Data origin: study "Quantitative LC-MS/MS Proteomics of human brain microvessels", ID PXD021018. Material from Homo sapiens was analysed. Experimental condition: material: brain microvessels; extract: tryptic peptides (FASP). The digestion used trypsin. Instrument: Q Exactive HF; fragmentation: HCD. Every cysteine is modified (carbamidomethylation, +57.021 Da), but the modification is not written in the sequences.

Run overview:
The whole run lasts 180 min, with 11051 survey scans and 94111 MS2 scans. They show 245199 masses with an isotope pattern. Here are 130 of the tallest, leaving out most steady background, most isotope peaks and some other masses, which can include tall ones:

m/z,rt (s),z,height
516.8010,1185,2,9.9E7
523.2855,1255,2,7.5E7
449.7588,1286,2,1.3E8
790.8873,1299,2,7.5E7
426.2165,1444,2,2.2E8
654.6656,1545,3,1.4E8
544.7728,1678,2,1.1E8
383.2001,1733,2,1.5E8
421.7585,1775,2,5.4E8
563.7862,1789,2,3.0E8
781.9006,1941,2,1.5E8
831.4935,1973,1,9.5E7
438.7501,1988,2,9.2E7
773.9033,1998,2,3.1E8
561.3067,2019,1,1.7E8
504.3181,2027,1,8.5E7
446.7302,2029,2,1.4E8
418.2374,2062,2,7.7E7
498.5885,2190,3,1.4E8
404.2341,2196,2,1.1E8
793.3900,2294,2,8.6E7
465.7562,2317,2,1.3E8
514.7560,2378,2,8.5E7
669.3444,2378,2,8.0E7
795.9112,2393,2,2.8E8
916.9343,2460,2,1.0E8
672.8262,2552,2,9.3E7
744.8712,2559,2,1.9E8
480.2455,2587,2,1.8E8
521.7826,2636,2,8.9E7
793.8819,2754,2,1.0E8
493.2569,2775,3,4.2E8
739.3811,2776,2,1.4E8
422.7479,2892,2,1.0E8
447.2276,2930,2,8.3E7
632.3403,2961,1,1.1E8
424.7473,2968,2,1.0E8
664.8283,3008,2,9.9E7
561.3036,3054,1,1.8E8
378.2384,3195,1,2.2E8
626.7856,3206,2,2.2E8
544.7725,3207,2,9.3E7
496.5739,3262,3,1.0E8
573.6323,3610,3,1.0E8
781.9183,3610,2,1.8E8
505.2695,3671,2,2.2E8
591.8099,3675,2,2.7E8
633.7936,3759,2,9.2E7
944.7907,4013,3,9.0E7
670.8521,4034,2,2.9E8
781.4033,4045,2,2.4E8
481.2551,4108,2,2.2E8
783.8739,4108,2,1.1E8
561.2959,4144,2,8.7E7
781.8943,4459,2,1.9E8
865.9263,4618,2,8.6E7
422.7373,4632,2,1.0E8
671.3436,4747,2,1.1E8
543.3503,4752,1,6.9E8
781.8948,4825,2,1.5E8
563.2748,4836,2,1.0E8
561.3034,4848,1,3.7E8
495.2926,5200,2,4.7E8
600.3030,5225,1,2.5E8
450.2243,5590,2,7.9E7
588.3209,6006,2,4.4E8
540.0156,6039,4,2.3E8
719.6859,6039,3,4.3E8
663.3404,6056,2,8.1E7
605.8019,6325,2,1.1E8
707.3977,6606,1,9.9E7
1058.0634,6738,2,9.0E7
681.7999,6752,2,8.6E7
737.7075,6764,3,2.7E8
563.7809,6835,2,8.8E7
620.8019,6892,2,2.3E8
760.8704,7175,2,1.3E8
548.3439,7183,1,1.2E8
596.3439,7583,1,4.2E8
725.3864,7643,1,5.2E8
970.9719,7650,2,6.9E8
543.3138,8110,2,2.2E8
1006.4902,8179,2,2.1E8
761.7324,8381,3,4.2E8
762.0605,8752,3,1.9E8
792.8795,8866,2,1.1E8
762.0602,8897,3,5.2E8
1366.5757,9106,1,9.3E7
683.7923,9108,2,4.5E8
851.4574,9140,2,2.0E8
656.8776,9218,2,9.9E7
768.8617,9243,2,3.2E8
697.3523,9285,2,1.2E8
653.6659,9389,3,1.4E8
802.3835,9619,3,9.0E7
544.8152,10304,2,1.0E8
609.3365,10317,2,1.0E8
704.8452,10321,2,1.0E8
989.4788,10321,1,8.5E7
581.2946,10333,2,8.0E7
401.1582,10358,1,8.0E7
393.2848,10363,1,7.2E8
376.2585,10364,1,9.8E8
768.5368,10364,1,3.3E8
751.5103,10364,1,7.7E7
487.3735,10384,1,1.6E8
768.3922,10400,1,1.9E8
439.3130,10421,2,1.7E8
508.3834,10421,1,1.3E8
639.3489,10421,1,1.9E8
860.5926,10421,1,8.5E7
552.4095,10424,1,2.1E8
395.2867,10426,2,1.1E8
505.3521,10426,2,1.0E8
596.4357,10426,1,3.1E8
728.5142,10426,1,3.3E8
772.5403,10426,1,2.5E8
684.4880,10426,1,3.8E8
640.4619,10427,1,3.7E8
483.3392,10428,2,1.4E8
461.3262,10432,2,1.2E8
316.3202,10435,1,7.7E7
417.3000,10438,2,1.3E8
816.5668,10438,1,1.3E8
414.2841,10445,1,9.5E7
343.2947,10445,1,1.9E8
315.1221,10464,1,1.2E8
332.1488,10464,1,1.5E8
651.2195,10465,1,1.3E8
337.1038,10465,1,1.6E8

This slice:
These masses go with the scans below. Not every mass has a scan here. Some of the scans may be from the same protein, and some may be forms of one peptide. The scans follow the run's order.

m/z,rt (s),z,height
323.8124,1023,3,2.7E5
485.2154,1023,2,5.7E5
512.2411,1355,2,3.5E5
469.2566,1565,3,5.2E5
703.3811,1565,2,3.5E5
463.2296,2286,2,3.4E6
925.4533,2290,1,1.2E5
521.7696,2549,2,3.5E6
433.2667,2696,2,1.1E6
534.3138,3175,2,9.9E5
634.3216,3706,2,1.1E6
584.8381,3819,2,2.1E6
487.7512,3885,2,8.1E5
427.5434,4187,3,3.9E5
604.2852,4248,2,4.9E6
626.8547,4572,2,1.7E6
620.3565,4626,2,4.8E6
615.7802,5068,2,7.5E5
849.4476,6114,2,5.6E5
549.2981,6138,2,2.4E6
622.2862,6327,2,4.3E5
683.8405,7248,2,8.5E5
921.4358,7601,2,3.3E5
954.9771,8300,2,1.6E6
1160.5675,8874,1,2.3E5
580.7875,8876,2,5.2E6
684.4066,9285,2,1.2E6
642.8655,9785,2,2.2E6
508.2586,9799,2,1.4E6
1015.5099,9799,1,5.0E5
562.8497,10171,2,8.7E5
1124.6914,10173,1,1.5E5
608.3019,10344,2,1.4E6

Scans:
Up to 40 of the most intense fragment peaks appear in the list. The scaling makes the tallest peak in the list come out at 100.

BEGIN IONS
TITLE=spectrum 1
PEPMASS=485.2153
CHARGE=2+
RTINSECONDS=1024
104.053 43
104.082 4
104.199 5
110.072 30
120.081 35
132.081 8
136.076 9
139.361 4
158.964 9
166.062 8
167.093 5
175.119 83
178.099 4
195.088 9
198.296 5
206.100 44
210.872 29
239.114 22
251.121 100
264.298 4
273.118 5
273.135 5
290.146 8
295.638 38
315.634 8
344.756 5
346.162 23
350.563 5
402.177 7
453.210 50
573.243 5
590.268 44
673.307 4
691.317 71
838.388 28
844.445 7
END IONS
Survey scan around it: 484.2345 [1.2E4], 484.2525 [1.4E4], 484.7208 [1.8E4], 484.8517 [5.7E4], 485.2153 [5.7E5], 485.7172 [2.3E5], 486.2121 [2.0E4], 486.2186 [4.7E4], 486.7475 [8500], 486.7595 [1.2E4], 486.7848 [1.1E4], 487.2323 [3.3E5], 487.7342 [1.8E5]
Peptide candidates:
* MFTHYDR - firm
Assignments:
* 251.121 = a2
* 175.119 = y1
* 691.317 = y5
* 453.210 = y3
* 590.268 = y4
* 104.053 = immonium M
* 295.638 = y4(2+)
* 120.081 = immonium F
* 110.072 = immonium H
* 838.388 = y6
* 346.162 = y5(2+)
* 239.114 = TH internal
* 136.076 = immonium Y
* 290.146 = y2
* 402.177 = THY internal
* 573.243 = y4-NH3
* 273.118 = y2-NH3
* 673.307 = y5-H2O

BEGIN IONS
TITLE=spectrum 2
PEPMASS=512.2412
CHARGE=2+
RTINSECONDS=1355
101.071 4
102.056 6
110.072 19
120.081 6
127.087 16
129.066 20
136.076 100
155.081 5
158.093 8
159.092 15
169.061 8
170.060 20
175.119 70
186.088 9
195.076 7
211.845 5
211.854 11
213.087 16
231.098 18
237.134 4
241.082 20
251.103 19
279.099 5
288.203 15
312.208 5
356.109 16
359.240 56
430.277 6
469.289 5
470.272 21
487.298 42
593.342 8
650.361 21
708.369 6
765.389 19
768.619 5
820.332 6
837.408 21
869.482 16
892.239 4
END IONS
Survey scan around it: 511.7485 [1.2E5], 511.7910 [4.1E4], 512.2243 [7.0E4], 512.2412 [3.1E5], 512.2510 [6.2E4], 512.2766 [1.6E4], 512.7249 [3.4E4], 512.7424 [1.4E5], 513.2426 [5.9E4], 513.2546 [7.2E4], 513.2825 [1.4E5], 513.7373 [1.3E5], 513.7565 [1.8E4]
Peptide candidates:
* EEDYQALR - firm
Assignments:
* 136.076 = immonium Y
* 175.119 = y1
* 359.240 = y3
* 487.298 = y4
* 470.272 = y4-NH3
* 650.361 = y5
* 241.082 = b2-H2O
* 251.103 = DY-CO internal
* 765.389 = y6
* 231.098 = a2
* 356.109 = b3-H2O
* 288.203 = y2
* 158.093 = y1-NH3
* 102.056 = a1
* 469.289 = y4-H2O
* 279.099 = DY internal
* 101.071 = immonium Q

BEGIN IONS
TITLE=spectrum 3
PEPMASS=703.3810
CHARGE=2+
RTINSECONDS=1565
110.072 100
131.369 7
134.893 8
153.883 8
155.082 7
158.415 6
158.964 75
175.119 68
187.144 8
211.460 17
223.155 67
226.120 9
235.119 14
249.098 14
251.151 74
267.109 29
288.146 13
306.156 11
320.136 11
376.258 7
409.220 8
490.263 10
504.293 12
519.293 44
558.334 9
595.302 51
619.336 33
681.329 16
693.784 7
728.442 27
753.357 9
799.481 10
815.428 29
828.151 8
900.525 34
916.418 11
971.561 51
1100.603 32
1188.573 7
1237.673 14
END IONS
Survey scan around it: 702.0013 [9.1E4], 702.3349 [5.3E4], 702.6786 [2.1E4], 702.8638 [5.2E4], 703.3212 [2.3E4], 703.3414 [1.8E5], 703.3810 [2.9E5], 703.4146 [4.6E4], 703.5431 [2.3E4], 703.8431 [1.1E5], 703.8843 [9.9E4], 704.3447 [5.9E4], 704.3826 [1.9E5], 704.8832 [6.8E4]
Peptide candidates:
* APHEATAGIIGVNR - firm
Assignments:
* 110.072 = immonium H
* 175.119 = y1
* 971.561 = y10
* 900.525 = y9
* 619.336 = y12(2+)
* 1100.603 = y11
* 267.109 = HE internal
* 728.442 = y7
* 1237.673 = y12
* 235.119 = PH internal
* 249.098 = HE-H2O internal
* 288.146 = b3-H2O
* 306.156 = b3
* 799.481 = y8
* 558.334 = y5

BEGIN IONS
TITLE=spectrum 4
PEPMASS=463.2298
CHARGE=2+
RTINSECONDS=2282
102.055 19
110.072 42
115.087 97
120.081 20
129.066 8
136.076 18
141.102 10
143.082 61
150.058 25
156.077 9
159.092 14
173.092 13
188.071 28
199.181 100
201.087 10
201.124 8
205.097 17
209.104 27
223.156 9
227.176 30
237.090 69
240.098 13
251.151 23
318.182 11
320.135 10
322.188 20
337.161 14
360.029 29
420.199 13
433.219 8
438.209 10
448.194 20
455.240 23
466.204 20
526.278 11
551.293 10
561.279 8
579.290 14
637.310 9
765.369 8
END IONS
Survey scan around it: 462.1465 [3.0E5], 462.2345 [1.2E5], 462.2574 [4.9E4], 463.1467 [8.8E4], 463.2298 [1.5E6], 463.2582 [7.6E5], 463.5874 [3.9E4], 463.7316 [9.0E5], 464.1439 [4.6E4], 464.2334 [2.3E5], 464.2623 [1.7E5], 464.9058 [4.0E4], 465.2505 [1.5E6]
Peptide candidates:
* AAEQAHLW - firm
Assignments:
* 115.087 = a2
* 143.082 = b2
* 110.072 = immonium H
* 455.240 = y3
* 322.188 = AHL internal
* 466.204 = EQAH internal
* 102.055 = immonium E
* 205.097 = y1
* 159.092 = immonium W
* 337.161 = QAH internal
* 526.278 = y4
* 318.182 = y2
* 637.310 = y5-NH3
* 765.369 = y6-H2O

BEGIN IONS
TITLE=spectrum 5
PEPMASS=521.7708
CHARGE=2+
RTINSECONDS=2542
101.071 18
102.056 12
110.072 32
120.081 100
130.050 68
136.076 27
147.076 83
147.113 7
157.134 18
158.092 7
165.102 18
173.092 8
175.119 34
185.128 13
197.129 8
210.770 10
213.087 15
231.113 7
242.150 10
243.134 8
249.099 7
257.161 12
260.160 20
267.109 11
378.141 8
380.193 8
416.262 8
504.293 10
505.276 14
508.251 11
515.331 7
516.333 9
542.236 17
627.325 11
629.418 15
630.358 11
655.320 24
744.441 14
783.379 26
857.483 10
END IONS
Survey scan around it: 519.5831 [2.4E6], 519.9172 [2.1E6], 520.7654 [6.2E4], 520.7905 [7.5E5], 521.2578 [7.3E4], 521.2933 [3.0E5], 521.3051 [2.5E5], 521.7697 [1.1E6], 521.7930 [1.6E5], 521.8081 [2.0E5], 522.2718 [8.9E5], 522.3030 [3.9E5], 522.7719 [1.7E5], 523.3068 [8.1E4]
Peptide candidates:
* FQEHLQLQ - good
Assignments:
* 120.081 = immonium F
* 147.076 = y1
* 130.050 = y1-NH3
* 110.072 = immonium H
* 783.379 = b6
* 655.320 = b5
* 260.160 = y2
* 101.071 = immonium Q
* 542.236 = b4
* 102.056 = immonium E
* 267.109 = EH internal
* 508.251 = QEHL internal
* 627.325 = a5
* 242.150 = y2-H2O
* 243.134 = y2-NH3
* 380.193 = EHL internal
* 249.099 = EH-H2O internal

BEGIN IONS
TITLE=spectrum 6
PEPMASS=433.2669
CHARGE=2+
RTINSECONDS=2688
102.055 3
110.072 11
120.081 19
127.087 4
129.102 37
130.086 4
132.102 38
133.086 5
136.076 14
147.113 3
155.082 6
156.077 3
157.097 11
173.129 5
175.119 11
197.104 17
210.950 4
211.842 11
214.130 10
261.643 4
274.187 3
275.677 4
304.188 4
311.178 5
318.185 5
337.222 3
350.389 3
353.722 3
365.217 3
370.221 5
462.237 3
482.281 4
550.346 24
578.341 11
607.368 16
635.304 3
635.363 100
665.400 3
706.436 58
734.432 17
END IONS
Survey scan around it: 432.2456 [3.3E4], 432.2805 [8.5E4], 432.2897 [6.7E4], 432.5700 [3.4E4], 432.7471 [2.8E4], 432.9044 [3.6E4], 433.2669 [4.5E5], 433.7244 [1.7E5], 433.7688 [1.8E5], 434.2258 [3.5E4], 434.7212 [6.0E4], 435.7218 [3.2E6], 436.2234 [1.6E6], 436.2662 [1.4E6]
Peptide candidates:
* GRPGPIGVL - firm
Assignments:
* 635.363 = b7
* 706.436 = a8
* 132.102 = y1
* 129.102 = GV-CO internal
* 550.346 = a6
* 734.432 = b8
* 197.104 = b2-NH3
* 607.368 = a7
* 578.341 = b6
* 157.097 = GV internal
* 214.130 = b2
* 155.082 = PG internal
* 318.185 = b7(2+)
* 127.087 = PG-CO internal
* 365.217 = PGPI internal

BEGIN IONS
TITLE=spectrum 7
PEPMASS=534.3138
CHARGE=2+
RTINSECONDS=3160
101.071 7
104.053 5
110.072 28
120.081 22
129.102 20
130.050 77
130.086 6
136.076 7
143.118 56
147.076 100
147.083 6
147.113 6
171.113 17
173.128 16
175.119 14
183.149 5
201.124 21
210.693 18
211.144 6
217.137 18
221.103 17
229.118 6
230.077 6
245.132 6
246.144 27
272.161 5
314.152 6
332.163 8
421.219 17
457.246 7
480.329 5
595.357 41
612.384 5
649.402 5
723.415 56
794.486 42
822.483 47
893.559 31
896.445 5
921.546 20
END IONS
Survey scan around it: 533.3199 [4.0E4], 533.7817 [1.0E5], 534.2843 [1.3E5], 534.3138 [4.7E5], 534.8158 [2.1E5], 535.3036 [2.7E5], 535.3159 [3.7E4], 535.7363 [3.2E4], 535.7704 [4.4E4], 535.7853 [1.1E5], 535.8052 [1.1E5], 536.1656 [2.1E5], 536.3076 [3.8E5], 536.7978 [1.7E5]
Peptide candidates:
* RPLIDQVVQ - firm
Assignments:
* 147.076 = y1
* 130.050 = y1-NH3
* 723.415 = b6
* 822.483 = b7
* 794.486 = a7
* 595.357 = b5
* 893.559 = a8
* 246.144 = y2
* 921.546 = b8
* 101.071 = immonium Q
* 229.118 = y2-NH3
* 211.144 = PL internal
* 183.149 = PL-CO internal
* 480.329 = b4

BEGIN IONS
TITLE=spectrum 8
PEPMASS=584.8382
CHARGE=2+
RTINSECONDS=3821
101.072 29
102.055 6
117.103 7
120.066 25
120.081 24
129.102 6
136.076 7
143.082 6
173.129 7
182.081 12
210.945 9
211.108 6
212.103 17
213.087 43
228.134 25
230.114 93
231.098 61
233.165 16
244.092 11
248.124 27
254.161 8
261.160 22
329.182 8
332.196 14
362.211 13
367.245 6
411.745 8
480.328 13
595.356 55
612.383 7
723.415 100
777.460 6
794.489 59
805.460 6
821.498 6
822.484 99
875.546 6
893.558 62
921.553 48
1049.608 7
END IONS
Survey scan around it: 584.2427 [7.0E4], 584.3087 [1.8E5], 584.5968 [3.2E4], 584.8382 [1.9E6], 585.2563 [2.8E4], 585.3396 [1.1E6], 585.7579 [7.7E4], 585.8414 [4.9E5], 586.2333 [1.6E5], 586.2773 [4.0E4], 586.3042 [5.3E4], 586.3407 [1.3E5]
Relative to scan 7, the neutral mass is about 101.05 Da heavier. Shared peaks include scan 7's b4, b5, b6, b7 and b8. Moved by the same mass: scan 7's y1 to 248.124 (y2 here).
Peptide candidates:
* RPLIDQVVQT - firm
Assignments:
* 723.415 = b6
* 822.484 = b7
* 230.114 = y2-H2O
* 893.558 = a8
* 231.098 = y2-NH3
* 794.489 = a7
* 595.356 = b5
* 921.553 = b8
* 101.072 = immonium Q
* 248.124 = y2
* 120.066 = y1
* 228.134 = QV internal
* 480.328 = b4
* 362.211 = b6(2+)
* 244.092 = DQ internal
* 329.182 = y3-H2O
* 411.745 = b7(2+)
* 254.161 = b2
* 1049.608 = b9
* 102.055 = y1-H2O
* 367.245 = b3
* 805.460 = b7-NH3

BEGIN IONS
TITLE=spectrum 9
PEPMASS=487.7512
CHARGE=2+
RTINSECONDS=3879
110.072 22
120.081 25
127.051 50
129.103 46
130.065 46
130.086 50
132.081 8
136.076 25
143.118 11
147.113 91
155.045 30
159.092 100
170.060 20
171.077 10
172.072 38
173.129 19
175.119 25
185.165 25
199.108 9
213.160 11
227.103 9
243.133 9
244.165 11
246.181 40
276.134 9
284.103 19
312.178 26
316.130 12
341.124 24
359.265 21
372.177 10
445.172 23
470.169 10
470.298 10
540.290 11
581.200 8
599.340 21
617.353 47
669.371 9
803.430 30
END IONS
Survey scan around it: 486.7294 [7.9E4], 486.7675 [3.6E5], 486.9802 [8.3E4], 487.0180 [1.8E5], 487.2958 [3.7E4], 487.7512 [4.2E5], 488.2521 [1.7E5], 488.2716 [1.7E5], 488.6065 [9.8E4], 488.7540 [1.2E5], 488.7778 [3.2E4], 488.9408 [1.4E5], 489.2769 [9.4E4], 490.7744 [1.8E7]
Peptide candidates:
* GNWEELVK - firm
Assignments:
* 159.092 = immonium W
* 147.113 = y1
* 130.086 = y1-NH3
* 617.353 = y5
* 129.103 = y1-H2O
* 246.181 = y2
* 172.072 = b2
* 803.430 = y6
* 155.045 = b2-NH3
* 185.165 = LV-CO internal
* 341.124 = b3-NH3
* 445.172 = WEE internal
* 599.340 = y5-H2O
* 359.265 = y3
* 316.130 = WE internal
* 213.160 = LV internal
* 470.169 = b4-NH3
* 470.298 = y4-H2O
* 372.177 = EEL internal
* 243.133 = EL internal

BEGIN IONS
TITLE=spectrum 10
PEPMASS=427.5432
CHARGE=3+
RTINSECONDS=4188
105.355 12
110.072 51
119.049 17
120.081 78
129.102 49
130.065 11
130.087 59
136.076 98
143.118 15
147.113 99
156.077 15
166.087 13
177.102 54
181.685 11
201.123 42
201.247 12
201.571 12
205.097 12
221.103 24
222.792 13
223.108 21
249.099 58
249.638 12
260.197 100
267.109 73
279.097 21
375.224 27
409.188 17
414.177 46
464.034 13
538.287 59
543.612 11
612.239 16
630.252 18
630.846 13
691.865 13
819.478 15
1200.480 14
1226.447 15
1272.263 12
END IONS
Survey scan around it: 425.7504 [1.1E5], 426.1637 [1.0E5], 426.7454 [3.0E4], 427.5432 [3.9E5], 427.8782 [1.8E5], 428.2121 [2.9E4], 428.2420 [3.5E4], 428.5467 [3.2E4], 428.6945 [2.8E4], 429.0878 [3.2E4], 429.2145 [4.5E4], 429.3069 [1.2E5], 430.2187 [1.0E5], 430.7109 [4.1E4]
Peptide candidates:
* EHFTDLYDIK - firm
Assignments:
* 260.197 = y2
* 147.113 = y1
* 136.076 = immonium Y
* 120.081 = immonium F
* 267.109 = b2
* 130.087 = y1-NH3
* 538.287 = y4
* 249.099 = b2-H2O
* 110.072 = immonium H
* 129.102 = y1-H2O
* 414.177 = b3
* 375.224 = y3
* 279.097 = YD internal
* 630.252 = b5
* 612.239 = b5-H2O

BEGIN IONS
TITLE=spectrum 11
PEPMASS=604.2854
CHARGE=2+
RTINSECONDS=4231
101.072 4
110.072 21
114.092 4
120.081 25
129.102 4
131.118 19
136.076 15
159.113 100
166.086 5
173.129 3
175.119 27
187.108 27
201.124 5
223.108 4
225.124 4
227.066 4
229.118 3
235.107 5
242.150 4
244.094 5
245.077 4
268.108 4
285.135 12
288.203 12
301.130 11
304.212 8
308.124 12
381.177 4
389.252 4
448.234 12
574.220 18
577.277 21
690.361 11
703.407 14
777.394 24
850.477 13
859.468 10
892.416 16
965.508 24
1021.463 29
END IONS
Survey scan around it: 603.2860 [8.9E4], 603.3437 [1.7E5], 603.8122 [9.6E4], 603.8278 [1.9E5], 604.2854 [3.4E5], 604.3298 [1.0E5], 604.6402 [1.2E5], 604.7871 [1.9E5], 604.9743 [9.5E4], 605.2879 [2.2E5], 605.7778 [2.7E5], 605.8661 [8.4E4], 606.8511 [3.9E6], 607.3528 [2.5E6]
Peptide candidates:
* SVEDSLECLR - firm
Assignments:
* 159.113 = a2
* 1021.463 = y8
* 175.119 = y1
* 187.108 = b2
* 777.394 = y6
* 577.277 = y4
* 892.416 = y7
* 288.203 = y2
* 448.234 = y3
* 690.361 = y5
* 201.124 = SL internal
* 227.066 = ED-H2O internal
* 245.077 = ED internal
* 173.129 = SL-CO internal
* 229.118 = VE internal

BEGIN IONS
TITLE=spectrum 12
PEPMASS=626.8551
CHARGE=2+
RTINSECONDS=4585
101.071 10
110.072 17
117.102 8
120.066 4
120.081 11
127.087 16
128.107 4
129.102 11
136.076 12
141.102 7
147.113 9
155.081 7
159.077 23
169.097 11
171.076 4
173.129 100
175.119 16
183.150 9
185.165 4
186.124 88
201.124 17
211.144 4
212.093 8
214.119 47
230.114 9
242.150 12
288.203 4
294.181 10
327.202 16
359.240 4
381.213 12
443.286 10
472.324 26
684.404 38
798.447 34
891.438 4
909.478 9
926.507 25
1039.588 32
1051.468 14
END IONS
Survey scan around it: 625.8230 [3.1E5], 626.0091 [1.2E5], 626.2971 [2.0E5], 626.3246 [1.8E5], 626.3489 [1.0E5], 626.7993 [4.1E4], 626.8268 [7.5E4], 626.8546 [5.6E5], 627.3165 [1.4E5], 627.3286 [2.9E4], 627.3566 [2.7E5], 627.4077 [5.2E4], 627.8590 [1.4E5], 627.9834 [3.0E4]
Peptide candidates:
* NVLQNPDLALR - firm
Assignments:
* 186.124 = a2
* 214.119 = b2
* 684.404 = y6
* 798.447 = y7
* 1039.588 = y9
* 472.324 = y4
* 926.507 = y8
* 327.202 = b3
* 175.119 = y1
* 242.150 = LQ internal
* 294.181 = y5(2+)
* 101.071 = immonium Q
* 909.478 = y8-NH3
* 288.203 = y2
* 359.240 = y3

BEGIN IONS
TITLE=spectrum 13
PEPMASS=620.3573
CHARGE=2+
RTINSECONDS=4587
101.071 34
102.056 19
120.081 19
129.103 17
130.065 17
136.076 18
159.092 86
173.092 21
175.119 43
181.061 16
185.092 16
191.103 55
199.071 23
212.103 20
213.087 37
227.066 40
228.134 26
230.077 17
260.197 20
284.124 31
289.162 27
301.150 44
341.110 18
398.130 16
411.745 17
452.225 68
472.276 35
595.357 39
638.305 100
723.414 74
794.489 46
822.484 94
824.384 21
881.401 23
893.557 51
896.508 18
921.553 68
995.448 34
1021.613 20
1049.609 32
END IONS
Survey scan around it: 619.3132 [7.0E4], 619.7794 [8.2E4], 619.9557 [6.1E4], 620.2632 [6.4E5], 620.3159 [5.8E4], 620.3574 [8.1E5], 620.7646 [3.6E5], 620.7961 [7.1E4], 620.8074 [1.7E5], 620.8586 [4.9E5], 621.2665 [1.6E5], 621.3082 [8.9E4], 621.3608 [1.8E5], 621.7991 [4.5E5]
Relative to scan 8, this peptide measures about 71.04 Da heavier. Recurring here: that scan's b5, b6, b7, b7(2+), b8 and b9. Shifted by that mass: scan 8's y1 to 191.103 (y2 here).
Peptide candidates:
* RPLIDQVVQTA - firm
Assignments:
* 822.484 = b7
* 723.414 = b6
* 921.553 = b8
* 191.103 = y2
* 893.557 = a8
* 794.489 = a7
* 301.150 = y3-H2O
* 595.357 = b5
* 101.071 = immonium Q
* 1049.609 = b9
* 173.092 = y2-H2O
* 1021.613 = a9
* 411.745 = b7(2+)

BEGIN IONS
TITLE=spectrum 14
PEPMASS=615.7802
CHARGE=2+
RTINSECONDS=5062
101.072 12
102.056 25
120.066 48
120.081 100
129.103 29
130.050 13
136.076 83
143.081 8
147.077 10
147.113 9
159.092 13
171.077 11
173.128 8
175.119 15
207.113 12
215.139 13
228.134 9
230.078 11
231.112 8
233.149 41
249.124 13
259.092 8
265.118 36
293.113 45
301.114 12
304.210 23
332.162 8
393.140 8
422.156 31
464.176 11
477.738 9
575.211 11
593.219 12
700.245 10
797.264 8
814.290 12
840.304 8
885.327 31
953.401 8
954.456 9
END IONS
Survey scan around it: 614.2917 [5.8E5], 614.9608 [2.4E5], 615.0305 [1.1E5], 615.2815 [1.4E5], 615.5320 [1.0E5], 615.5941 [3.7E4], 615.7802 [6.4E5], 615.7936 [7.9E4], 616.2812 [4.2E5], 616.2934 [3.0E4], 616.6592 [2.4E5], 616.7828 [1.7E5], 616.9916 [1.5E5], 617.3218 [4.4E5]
Peptide candidates:
* YEEYDNAIIT - firm
Assignments:
* 136.076 = immonium Y
* 120.066 = y1
* 293.113 = b2
* 233.149 = y2
* 265.118 = a2
* 422.156 = b3
* 885.327 = b7
* 102.056 = y1-H2O
* 215.139 = y2-H2O
* 814.290 = b6
* 301.114 = DNA internal
* 464.176 = YDNA internal
* 230.078 = DN internal
* 700.245 = b5
* 393.140 = YDN internal
* 797.264 = b6-NH3
* 259.092 = EE internal

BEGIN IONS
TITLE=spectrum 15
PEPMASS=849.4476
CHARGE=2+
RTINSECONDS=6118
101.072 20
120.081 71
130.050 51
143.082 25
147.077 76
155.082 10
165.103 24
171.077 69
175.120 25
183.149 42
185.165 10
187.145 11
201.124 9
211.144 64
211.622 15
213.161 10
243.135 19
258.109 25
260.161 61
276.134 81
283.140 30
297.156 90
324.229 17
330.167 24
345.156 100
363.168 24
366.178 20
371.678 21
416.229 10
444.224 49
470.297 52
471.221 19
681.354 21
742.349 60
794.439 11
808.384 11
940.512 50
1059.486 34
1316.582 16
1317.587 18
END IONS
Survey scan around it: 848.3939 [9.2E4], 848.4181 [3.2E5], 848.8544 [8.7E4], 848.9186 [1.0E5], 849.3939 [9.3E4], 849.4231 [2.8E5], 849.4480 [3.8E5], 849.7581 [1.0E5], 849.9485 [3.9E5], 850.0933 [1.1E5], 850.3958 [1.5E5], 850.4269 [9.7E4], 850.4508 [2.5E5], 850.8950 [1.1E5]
Peptide candidates:
* FQSVPAQPGQTSPLLQ - good
Assignments:
* 345.156 = b3-H2O
* 297.156 = PAQ internal
* 276.134 = b2
* 147.077 = y1
* 120.081 = immonium F
* 211.144 = PL internal
* 260.161 = y2
* 470.297 = y4
* 130.050 = y1-NH3
* 940.512 = y9
* 444.224 = b4-H2O
* 183.149 = PL-CO internal
* 283.140 = QPG internal
* 363.168 = b3
* 101.072 = immonium Q
* 243.135 = y2-NH3
* 471.221 = PGQTS internal
* 324.229 = PLL internal
* 155.082 = PG internal

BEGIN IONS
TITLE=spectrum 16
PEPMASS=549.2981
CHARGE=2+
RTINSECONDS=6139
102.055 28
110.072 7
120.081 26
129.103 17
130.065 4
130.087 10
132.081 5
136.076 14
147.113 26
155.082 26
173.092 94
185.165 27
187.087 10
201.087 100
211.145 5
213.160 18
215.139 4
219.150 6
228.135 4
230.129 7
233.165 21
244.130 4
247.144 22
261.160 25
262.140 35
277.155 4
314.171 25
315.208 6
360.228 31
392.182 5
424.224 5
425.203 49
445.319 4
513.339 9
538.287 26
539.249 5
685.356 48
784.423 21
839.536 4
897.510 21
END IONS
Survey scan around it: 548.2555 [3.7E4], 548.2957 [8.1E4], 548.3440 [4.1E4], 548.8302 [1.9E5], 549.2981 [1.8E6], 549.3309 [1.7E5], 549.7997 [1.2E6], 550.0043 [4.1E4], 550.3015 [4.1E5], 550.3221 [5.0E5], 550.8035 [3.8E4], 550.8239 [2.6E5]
Peptide candidates:
* AELVFLYDK - firm
Assignments:
* 201.087 = b2
* 173.092 = a2
* 425.203 = y3
* 685.356 = y5
* 262.140 = y2
* 360.228 = LVF internal
* 102.055 = immonium E
* 185.165 = LV-CO internal
* 147.113 = y1
* 538.287 = y4
* 120.081 = immonium F
* 314.171 = b3
* 261.160 = FL internal
* 247.144 = VF internal
* 897.510 = y7
* 233.165 = FL-CO internal
* 784.423 = y6
* 213.160 = LV internal
* 129.103 = y1-H2O
* 136.076 = immonium Y
* 130.087 = y1-NH3
* 219.150 = VF-CO internal
* 392.182 = LYD internal
* 539.249 = FLYD internal
* 424.224 = FLY internal
* 277.155 = LY internal
* 244.130 = y2-H2O

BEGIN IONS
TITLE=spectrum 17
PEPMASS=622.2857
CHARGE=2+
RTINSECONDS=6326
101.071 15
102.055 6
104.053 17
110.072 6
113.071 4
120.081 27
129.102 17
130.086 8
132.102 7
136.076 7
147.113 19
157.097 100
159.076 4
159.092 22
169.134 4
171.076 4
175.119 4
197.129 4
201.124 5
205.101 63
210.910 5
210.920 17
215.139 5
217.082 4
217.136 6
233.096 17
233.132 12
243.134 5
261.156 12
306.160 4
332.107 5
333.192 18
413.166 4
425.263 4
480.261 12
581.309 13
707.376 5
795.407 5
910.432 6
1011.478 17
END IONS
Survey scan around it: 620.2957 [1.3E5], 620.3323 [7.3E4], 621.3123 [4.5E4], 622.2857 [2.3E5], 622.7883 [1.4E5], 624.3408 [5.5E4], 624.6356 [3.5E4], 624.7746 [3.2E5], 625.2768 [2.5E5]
Peptide candidates:
* TMTDDVTFWK - firm
Assignments:
* 205.101 = a2
* 120.081 = immonium F
* 159.092 = immonium W
* 147.113 = y1
* 333.192 = y2
* 104.053 = immonium M
* 129.102 = y1-H2O
* 1011.478 = y8
* 233.096 = b2
* 581.309 = y4
* 480.261 = y3
* 130.086 = y1-NH3
* 910.432 = y7
* 201.124 = VT internal
* 332.107 = TDD internal
* 795.407 = y6
* 217.082 = TD internal

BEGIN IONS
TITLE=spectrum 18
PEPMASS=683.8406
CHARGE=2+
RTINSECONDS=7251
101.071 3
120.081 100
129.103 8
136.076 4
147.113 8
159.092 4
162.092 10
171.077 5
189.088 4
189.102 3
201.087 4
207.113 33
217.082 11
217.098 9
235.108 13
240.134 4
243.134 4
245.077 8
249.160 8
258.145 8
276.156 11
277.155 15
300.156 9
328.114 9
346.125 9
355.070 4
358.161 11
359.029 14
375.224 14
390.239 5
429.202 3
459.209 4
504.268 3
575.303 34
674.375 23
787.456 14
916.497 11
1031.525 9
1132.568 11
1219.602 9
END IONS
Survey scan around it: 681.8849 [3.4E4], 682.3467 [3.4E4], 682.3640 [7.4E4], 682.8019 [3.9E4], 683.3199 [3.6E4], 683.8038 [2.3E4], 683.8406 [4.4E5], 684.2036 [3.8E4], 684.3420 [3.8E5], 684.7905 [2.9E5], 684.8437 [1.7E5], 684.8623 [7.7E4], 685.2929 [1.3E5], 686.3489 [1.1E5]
Peptide candidates:
* FSTDELVAEVEK - firm
Assignments:
* 120.081 = immonium F
* 575.303 = y5
* 207.113 = a2
* 674.375 = y6
* 787.456 = y7
* 375.224 = y3
* 235.108 = b2
* 276.156 = y2
* 1132.568 = y10
* 217.082 = TD internal
* 916.497 = y8
* 358.161 = DEL internal
* 217.098 = b2-H2O
* 300.156 = VAE internal
* 1219.602 = y11
* 1031.525 = y9
* 328.114 = TDE-H2O internal
* 346.125 = TDE internal
* 245.077 = DE internal
* 258.145 = y2-H2O
* 129.103 = y1-H2O
* 147.113 = y1
* 171.077 = ST-H2O internal
* 243.134 = EL internal
* 201.087 = AE internal
* 189.088 = ST internal
* 459.209 = TDEL internal
* 504.268 = y4

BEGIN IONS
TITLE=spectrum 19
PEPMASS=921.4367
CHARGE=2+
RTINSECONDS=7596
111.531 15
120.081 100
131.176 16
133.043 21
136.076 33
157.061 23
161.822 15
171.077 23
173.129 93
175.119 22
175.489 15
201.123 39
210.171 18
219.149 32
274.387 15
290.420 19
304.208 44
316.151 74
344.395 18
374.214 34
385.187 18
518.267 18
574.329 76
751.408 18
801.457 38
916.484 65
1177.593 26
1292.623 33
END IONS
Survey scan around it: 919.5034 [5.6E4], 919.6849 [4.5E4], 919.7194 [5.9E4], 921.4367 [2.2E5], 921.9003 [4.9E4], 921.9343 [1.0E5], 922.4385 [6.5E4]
Peptide candidates:
* SIDAYDNFDNISLAQR - firm
Assignments:
* 120.081 = immonium F
* 173.129 = a2
* 574.329 = y5
* 316.151 = b3
* 916.484 = y8
* 201.123 = b2
* 801.457 = y7
* 374.214 = y3
* 1292.623 = y11
* 136.076 = immonium Y
* 1177.593 = y10
* 175.119 = y1

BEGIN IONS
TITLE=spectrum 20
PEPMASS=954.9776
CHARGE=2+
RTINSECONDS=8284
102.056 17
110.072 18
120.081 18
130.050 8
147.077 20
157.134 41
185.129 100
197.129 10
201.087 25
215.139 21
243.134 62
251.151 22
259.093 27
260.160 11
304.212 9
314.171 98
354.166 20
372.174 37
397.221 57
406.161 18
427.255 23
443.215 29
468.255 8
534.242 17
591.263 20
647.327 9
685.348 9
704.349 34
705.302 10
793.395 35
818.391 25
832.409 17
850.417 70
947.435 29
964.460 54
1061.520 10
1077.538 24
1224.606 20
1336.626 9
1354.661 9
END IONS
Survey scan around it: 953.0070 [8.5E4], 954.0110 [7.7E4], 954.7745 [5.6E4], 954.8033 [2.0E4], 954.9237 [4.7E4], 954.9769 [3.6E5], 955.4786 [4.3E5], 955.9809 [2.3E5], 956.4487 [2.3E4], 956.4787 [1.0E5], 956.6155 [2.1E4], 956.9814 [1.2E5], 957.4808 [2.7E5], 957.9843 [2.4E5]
Peptide candidates:
* LAELEEFINGPNNAHIQ - firm
Assignments:
* 185.129 = b2
* 314.171 = b3
* 850.417 = y8
* 243.134 = y2-NH3
* 397.221 = y3
* 964.460 = y9
* 157.134 = a2
* 372.174 = ELE internal
* 793.395 = y7
* 947.435 = y9-NH3
* 443.215 = AELE internal
* 259.093 = EE internal
* 201.087 = AE internal
* 1077.538 = y10
* 427.255 = b4
* 251.151 = HI internal
* 354.166 = ELE-H2O internal
* 1224.606 = y11
* 147.077 = y1
* 406.161 = EEF internal
* 110.072 = immonium H
* 120.081 = immonium F
* 102.056 = immonium E
* 534.242 = PNNAH internal
* 832.409 = b7
* 260.160 = y2
* 647.327 = PNNAHI internal
* 1336.626 = y12-NH3
* 468.255 = y4
* 130.050 = y1-NH3

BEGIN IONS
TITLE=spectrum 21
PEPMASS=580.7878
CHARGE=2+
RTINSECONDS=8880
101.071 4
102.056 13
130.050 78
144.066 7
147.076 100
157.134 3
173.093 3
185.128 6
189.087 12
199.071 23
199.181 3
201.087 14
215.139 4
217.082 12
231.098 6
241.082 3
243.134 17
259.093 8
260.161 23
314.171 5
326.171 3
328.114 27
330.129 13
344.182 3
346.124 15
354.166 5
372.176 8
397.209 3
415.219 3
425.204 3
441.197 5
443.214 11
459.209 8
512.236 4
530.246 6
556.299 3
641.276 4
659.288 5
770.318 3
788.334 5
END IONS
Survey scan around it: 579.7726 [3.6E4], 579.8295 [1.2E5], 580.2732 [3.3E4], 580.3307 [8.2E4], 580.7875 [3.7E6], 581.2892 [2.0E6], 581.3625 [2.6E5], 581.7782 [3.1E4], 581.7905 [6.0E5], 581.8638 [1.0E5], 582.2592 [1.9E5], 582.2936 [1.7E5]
Peptide candidates:
* DTELAEELLQ - firm
Assignments:
* 147.076 = y1
* 130.050 = y1-NH3
* 328.114 = b3-H2O
* 260.161 = y2
* 199.071 = b2-H2O
* 243.134 = y2-NH3
* 346.124 = b3
* 201.087 = AE internal
* 330.129 = AEE internal
* 102.056 = immonium E
* 189.087 = a2
* 217.082 = b2
* 443.214 = ELAE internal
* 459.209 = b4
* 372.176 = EEL internal
* 259.093 = EE internal
* 530.246 = b5
* 185.128 = LA internal
* 231.098 = TE internal
* 314.171 = ELA internal
* 659.288 = b6
* 441.197 = b4-H2O
* 788.334 = b7
* 354.166 = EEL-H2O internal
* 641.276 = b6-H2O
* 512.236 = b5-H2O
* 101.071 = immonium Q
* 326.171 = TEL-H2O internal
* 173.093 = AE-CO internal
* 770.318 = b7-H2O
* 415.219 = TELA internal
* 344.182 = TEL internal
* 157.134 = LA-CO internal
* 241.082 = EE-H2O internal

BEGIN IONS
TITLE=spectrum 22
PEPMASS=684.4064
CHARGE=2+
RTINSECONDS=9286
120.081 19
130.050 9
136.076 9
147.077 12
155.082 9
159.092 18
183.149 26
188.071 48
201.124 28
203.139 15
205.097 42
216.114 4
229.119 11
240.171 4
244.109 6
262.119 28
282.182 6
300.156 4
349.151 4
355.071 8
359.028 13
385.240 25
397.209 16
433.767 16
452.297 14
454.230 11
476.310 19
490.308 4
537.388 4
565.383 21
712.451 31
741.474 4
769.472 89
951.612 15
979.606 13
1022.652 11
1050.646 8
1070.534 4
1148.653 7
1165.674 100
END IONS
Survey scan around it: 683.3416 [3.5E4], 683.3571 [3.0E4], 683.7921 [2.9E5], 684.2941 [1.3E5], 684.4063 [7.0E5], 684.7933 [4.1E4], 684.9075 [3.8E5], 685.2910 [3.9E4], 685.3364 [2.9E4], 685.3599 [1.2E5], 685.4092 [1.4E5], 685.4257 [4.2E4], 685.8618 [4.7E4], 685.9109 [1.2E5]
Peptide candidates:
* RPVVLFGPIADIA - firm
Assignments:
* 1165.674 = b11
* 769.472 = b7
* 205.097 = FG internal
* 712.451 = b6
* 201.124 = DI-CO internal
* 385.240 = b7(2+)
* 565.383 = b5
* 120.081 = immonium F
* 397.209 = PIAD internal
* 433.767 = b8(2+)
* 203.139 = y2
* 951.612 = a9
* 452.297 = b4
* 979.606 = b9
* 1022.652 = a10
* 229.119 = DI internal
* 155.082 = GP internal
* 1050.646 = b10
* 1148.653 = b11-NH3
* 282.182 = PIA internal
* 537.388 = a5
* 741.474 = a7
* 490.308 = b9(2+)
* 300.156 = y3-H2O

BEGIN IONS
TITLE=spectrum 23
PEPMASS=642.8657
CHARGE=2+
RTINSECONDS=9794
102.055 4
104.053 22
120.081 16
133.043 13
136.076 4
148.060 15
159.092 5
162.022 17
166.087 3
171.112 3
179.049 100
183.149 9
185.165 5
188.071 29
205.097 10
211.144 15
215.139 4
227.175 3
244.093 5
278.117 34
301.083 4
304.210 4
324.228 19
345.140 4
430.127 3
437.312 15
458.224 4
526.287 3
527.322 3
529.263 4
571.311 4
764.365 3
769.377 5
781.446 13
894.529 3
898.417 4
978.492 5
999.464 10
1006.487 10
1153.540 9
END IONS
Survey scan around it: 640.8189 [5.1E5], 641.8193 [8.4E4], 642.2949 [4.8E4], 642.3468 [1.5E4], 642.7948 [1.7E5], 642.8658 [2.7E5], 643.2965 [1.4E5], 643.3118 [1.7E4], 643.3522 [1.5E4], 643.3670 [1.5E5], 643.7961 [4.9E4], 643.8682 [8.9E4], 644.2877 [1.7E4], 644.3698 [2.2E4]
Peptide candidates:
* LTDQLPLIIVC - firm
Assignments:
* 179.049 = y1
* 278.117 = y2
* 324.228 = LPL internal
* 437.312 = LPLI internal
* 133.043 = immonium C(cam)
* 781.446 = b7
* 458.224 = b4
* 571.311 = b5
* 345.140 = TDQ internal
* 215.139 = b2
* 894.529 = b8

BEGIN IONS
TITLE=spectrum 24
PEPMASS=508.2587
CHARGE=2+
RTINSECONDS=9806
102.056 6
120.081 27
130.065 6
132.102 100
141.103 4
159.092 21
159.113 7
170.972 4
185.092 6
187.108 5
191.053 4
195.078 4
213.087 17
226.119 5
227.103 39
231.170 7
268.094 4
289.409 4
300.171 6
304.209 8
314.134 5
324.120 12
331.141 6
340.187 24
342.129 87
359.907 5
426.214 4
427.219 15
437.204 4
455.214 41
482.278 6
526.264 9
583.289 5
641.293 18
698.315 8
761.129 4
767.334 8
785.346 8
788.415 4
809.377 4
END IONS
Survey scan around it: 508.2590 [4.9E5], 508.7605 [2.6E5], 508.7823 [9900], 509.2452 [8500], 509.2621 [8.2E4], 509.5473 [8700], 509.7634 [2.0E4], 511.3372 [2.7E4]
Peptide candidates:
* DPELWGSVL - firm
Assignments:
* 132.102 = y1
* 342.129 = b3
* 455.214 = b4
* 227.103 = PE internal
* 340.187 = PEL internal
* 159.092 = immonium W
* 641.293 = b5
* 213.087 = b2
* 427.219 = a4
* 324.120 = b3-H2O
* 526.264 = PELW internal
* 785.346 = b7
* 767.334 = b7-H2O
* 698.315 = b6
* 159.113 = SV-CO internal
* 231.170 = y2
* 300.171 = LW internal
* 185.092 = a2
* 102.056 = immonium E
* 331.141 = WGS internal
* 314.134 = a3
* 583.289 = PELWG internal
* 187.108 = SV internal
* 437.204 = b4-H2O
* 195.078 = b2-H2O

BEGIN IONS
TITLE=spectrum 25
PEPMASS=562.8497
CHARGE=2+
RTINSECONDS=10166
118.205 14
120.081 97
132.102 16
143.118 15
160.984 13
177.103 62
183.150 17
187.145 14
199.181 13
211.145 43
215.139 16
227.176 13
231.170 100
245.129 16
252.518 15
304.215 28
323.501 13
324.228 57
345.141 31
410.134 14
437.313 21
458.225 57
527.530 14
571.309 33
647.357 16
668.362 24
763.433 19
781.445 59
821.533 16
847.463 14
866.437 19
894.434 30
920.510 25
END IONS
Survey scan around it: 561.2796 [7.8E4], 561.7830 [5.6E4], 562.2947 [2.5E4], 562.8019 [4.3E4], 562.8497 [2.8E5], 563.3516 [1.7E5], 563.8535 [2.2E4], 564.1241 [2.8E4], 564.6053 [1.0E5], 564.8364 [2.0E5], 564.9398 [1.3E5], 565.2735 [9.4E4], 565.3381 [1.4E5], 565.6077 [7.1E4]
Against scan 23, this peptide measures about 160.03 Da lighter. The peaks in common include scan 23's b2, b4, b5 and b7.
Peptide candidates:
* LTDQLPLIIV - firm
Assignments:
* 231.170 = y2
* 781.445 = b7
* 458.225 = b4
* 324.228 = LPL internal
* 571.309 = b5
* 345.141 = TDQ internal
* 668.362 = b6
* 437.313 = LPLI internal
* 763.433 = b7-H2O
* 215.139 = b2
* 187.145 = a2

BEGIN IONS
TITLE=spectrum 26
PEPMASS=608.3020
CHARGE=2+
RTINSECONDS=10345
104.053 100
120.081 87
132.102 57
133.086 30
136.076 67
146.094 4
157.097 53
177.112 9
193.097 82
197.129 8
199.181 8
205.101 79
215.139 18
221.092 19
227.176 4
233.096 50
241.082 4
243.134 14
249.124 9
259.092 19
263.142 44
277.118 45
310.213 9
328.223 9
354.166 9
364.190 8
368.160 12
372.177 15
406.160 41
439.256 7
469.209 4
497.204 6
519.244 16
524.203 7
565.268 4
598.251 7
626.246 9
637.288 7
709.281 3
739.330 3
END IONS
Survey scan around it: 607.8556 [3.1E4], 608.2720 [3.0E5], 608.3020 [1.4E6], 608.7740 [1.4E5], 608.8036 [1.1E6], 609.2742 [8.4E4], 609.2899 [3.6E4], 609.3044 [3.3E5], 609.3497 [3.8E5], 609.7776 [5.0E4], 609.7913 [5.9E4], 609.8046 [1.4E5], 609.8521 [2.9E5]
Peptide candidates:
* GYFEELITML - firm
Assignments:
* 104.053 = immonium M
* 120.081 = immonium F
* 193.097 = a2
* 205.101 = TM-CO internal
* 136.076 = immonium Y
* 132.102 = y1
* 233.096 = TM internal
* 277.118 = FE internal
* 263.142 = y2
* 406.160 = FEE internal
* 221.092 = b2
* 259.092 = EE internal
* 215.139 = IT internal
* 519.244 = FEEL internal
* 372.177 = EEL internal
* 243.134 = EL internal
* 368.160 = b3
* 249.124 = FE-CO internal
* 328.223 = LIT internal
* 354.166 = EEL-H2O internal
* 626.246 = b5
* 310.213 = LIT-H2O internal
* 197.129 = IT-H2O internal
* 364.190 = y3
* 199.181 = LI-CO internal
* 598.251 = a5
* 497.204 = b4
* 469.209 = a4
* 227.176 = LI internal
* 241.082 = EE-H2O internal
* 739.330 = b6

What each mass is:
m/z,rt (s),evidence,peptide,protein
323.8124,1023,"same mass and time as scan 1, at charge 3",MFTHYDR,CLTC (or a close relative)
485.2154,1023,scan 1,MFTHYDR,CLTC (or a close relative)
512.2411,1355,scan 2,EEDYQALR,CLTC
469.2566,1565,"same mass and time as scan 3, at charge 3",APHEATAGIIGVNR,CLTC
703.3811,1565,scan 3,APHEATAGIIGVNR,CLTC
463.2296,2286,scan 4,AAEQAHLW,CLTC (or a close relative)
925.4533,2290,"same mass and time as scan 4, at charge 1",AAEQAHLW,CLTC (or a close relative)
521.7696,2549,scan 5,FQEHLQLQ,CLTC
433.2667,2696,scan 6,GRPGPIGVL,TJP2
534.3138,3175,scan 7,RPLIDQVVQ,CLTC
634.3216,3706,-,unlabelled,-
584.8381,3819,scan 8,RPLIDQVVQT,CLTC
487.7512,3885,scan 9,GNWEELVK,CLTC
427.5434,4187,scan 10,EHFTDLYDIK,CLTC
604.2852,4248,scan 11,SVEDSLECLR,CLTC
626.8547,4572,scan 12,NVLQNPDLALR,CLTC
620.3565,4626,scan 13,RPLIDQVVQTA,CLTC
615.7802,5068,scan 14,YEEYDNAIIT,CLTC
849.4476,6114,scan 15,FQSVPAQPGQTSPLLQ,CLTC
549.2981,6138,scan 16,AELVFLYDK,CLTC (or a close relative)
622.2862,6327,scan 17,TMTDDVTFWK,CLTC
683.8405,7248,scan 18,FSTDELVAEVEK,CLTC (or a close relative)
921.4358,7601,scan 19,SIDAYDNFDNISLAQR,CLTC
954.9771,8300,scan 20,LAELEEFINGPNNAHIQ,CLTC
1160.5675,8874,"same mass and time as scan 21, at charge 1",DTELAEELLQ,CLTC
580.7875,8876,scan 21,DTELAEELLQ,CLTC
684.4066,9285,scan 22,RPVVLFGPIADIA,TJP2
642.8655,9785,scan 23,LTDQLPLIIVC,CLTC (or a close relative)
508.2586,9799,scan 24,DPELWGSVL,CLTC
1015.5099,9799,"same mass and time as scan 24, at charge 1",DPELWGSVL,CLTC
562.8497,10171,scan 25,LTDQLPLIIV,CLTC (or a close relative)
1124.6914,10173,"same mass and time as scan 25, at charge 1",LTDQLPLIIV,CLTC (or a close relative)
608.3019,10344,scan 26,GYFEELITML,CLTC

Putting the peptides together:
- Scans 1, 2, 3, 4, 5, 7, 8, 9, 10, 11, 12, 13, 14, 15, 16, 17, 18, 19, 20, 21, 23, 24, 25 and 26: 24 peptides of Clathrin heavy chain 1 (CLTC, Q00610). These scans cover residues 9-16, 103-112, 307-320, 340-350, 401-416, 604-610, 628-637, 659-668, 768-778, 840-851, 952-960, 968-978, 1148-1155, 1183-1199, 1294-1303, 1351-1377, 1474-1481, 1483-1498 and 1546-1555 of its 1675 residues. 6 of the peptides could also come from a close relative.
- Scans 6 and 22: 2 peptides of Tight junction protein 2 (TJP2, Q9UDY2). These scans cover residues 301-309 and 731-743 of its 1190 residues.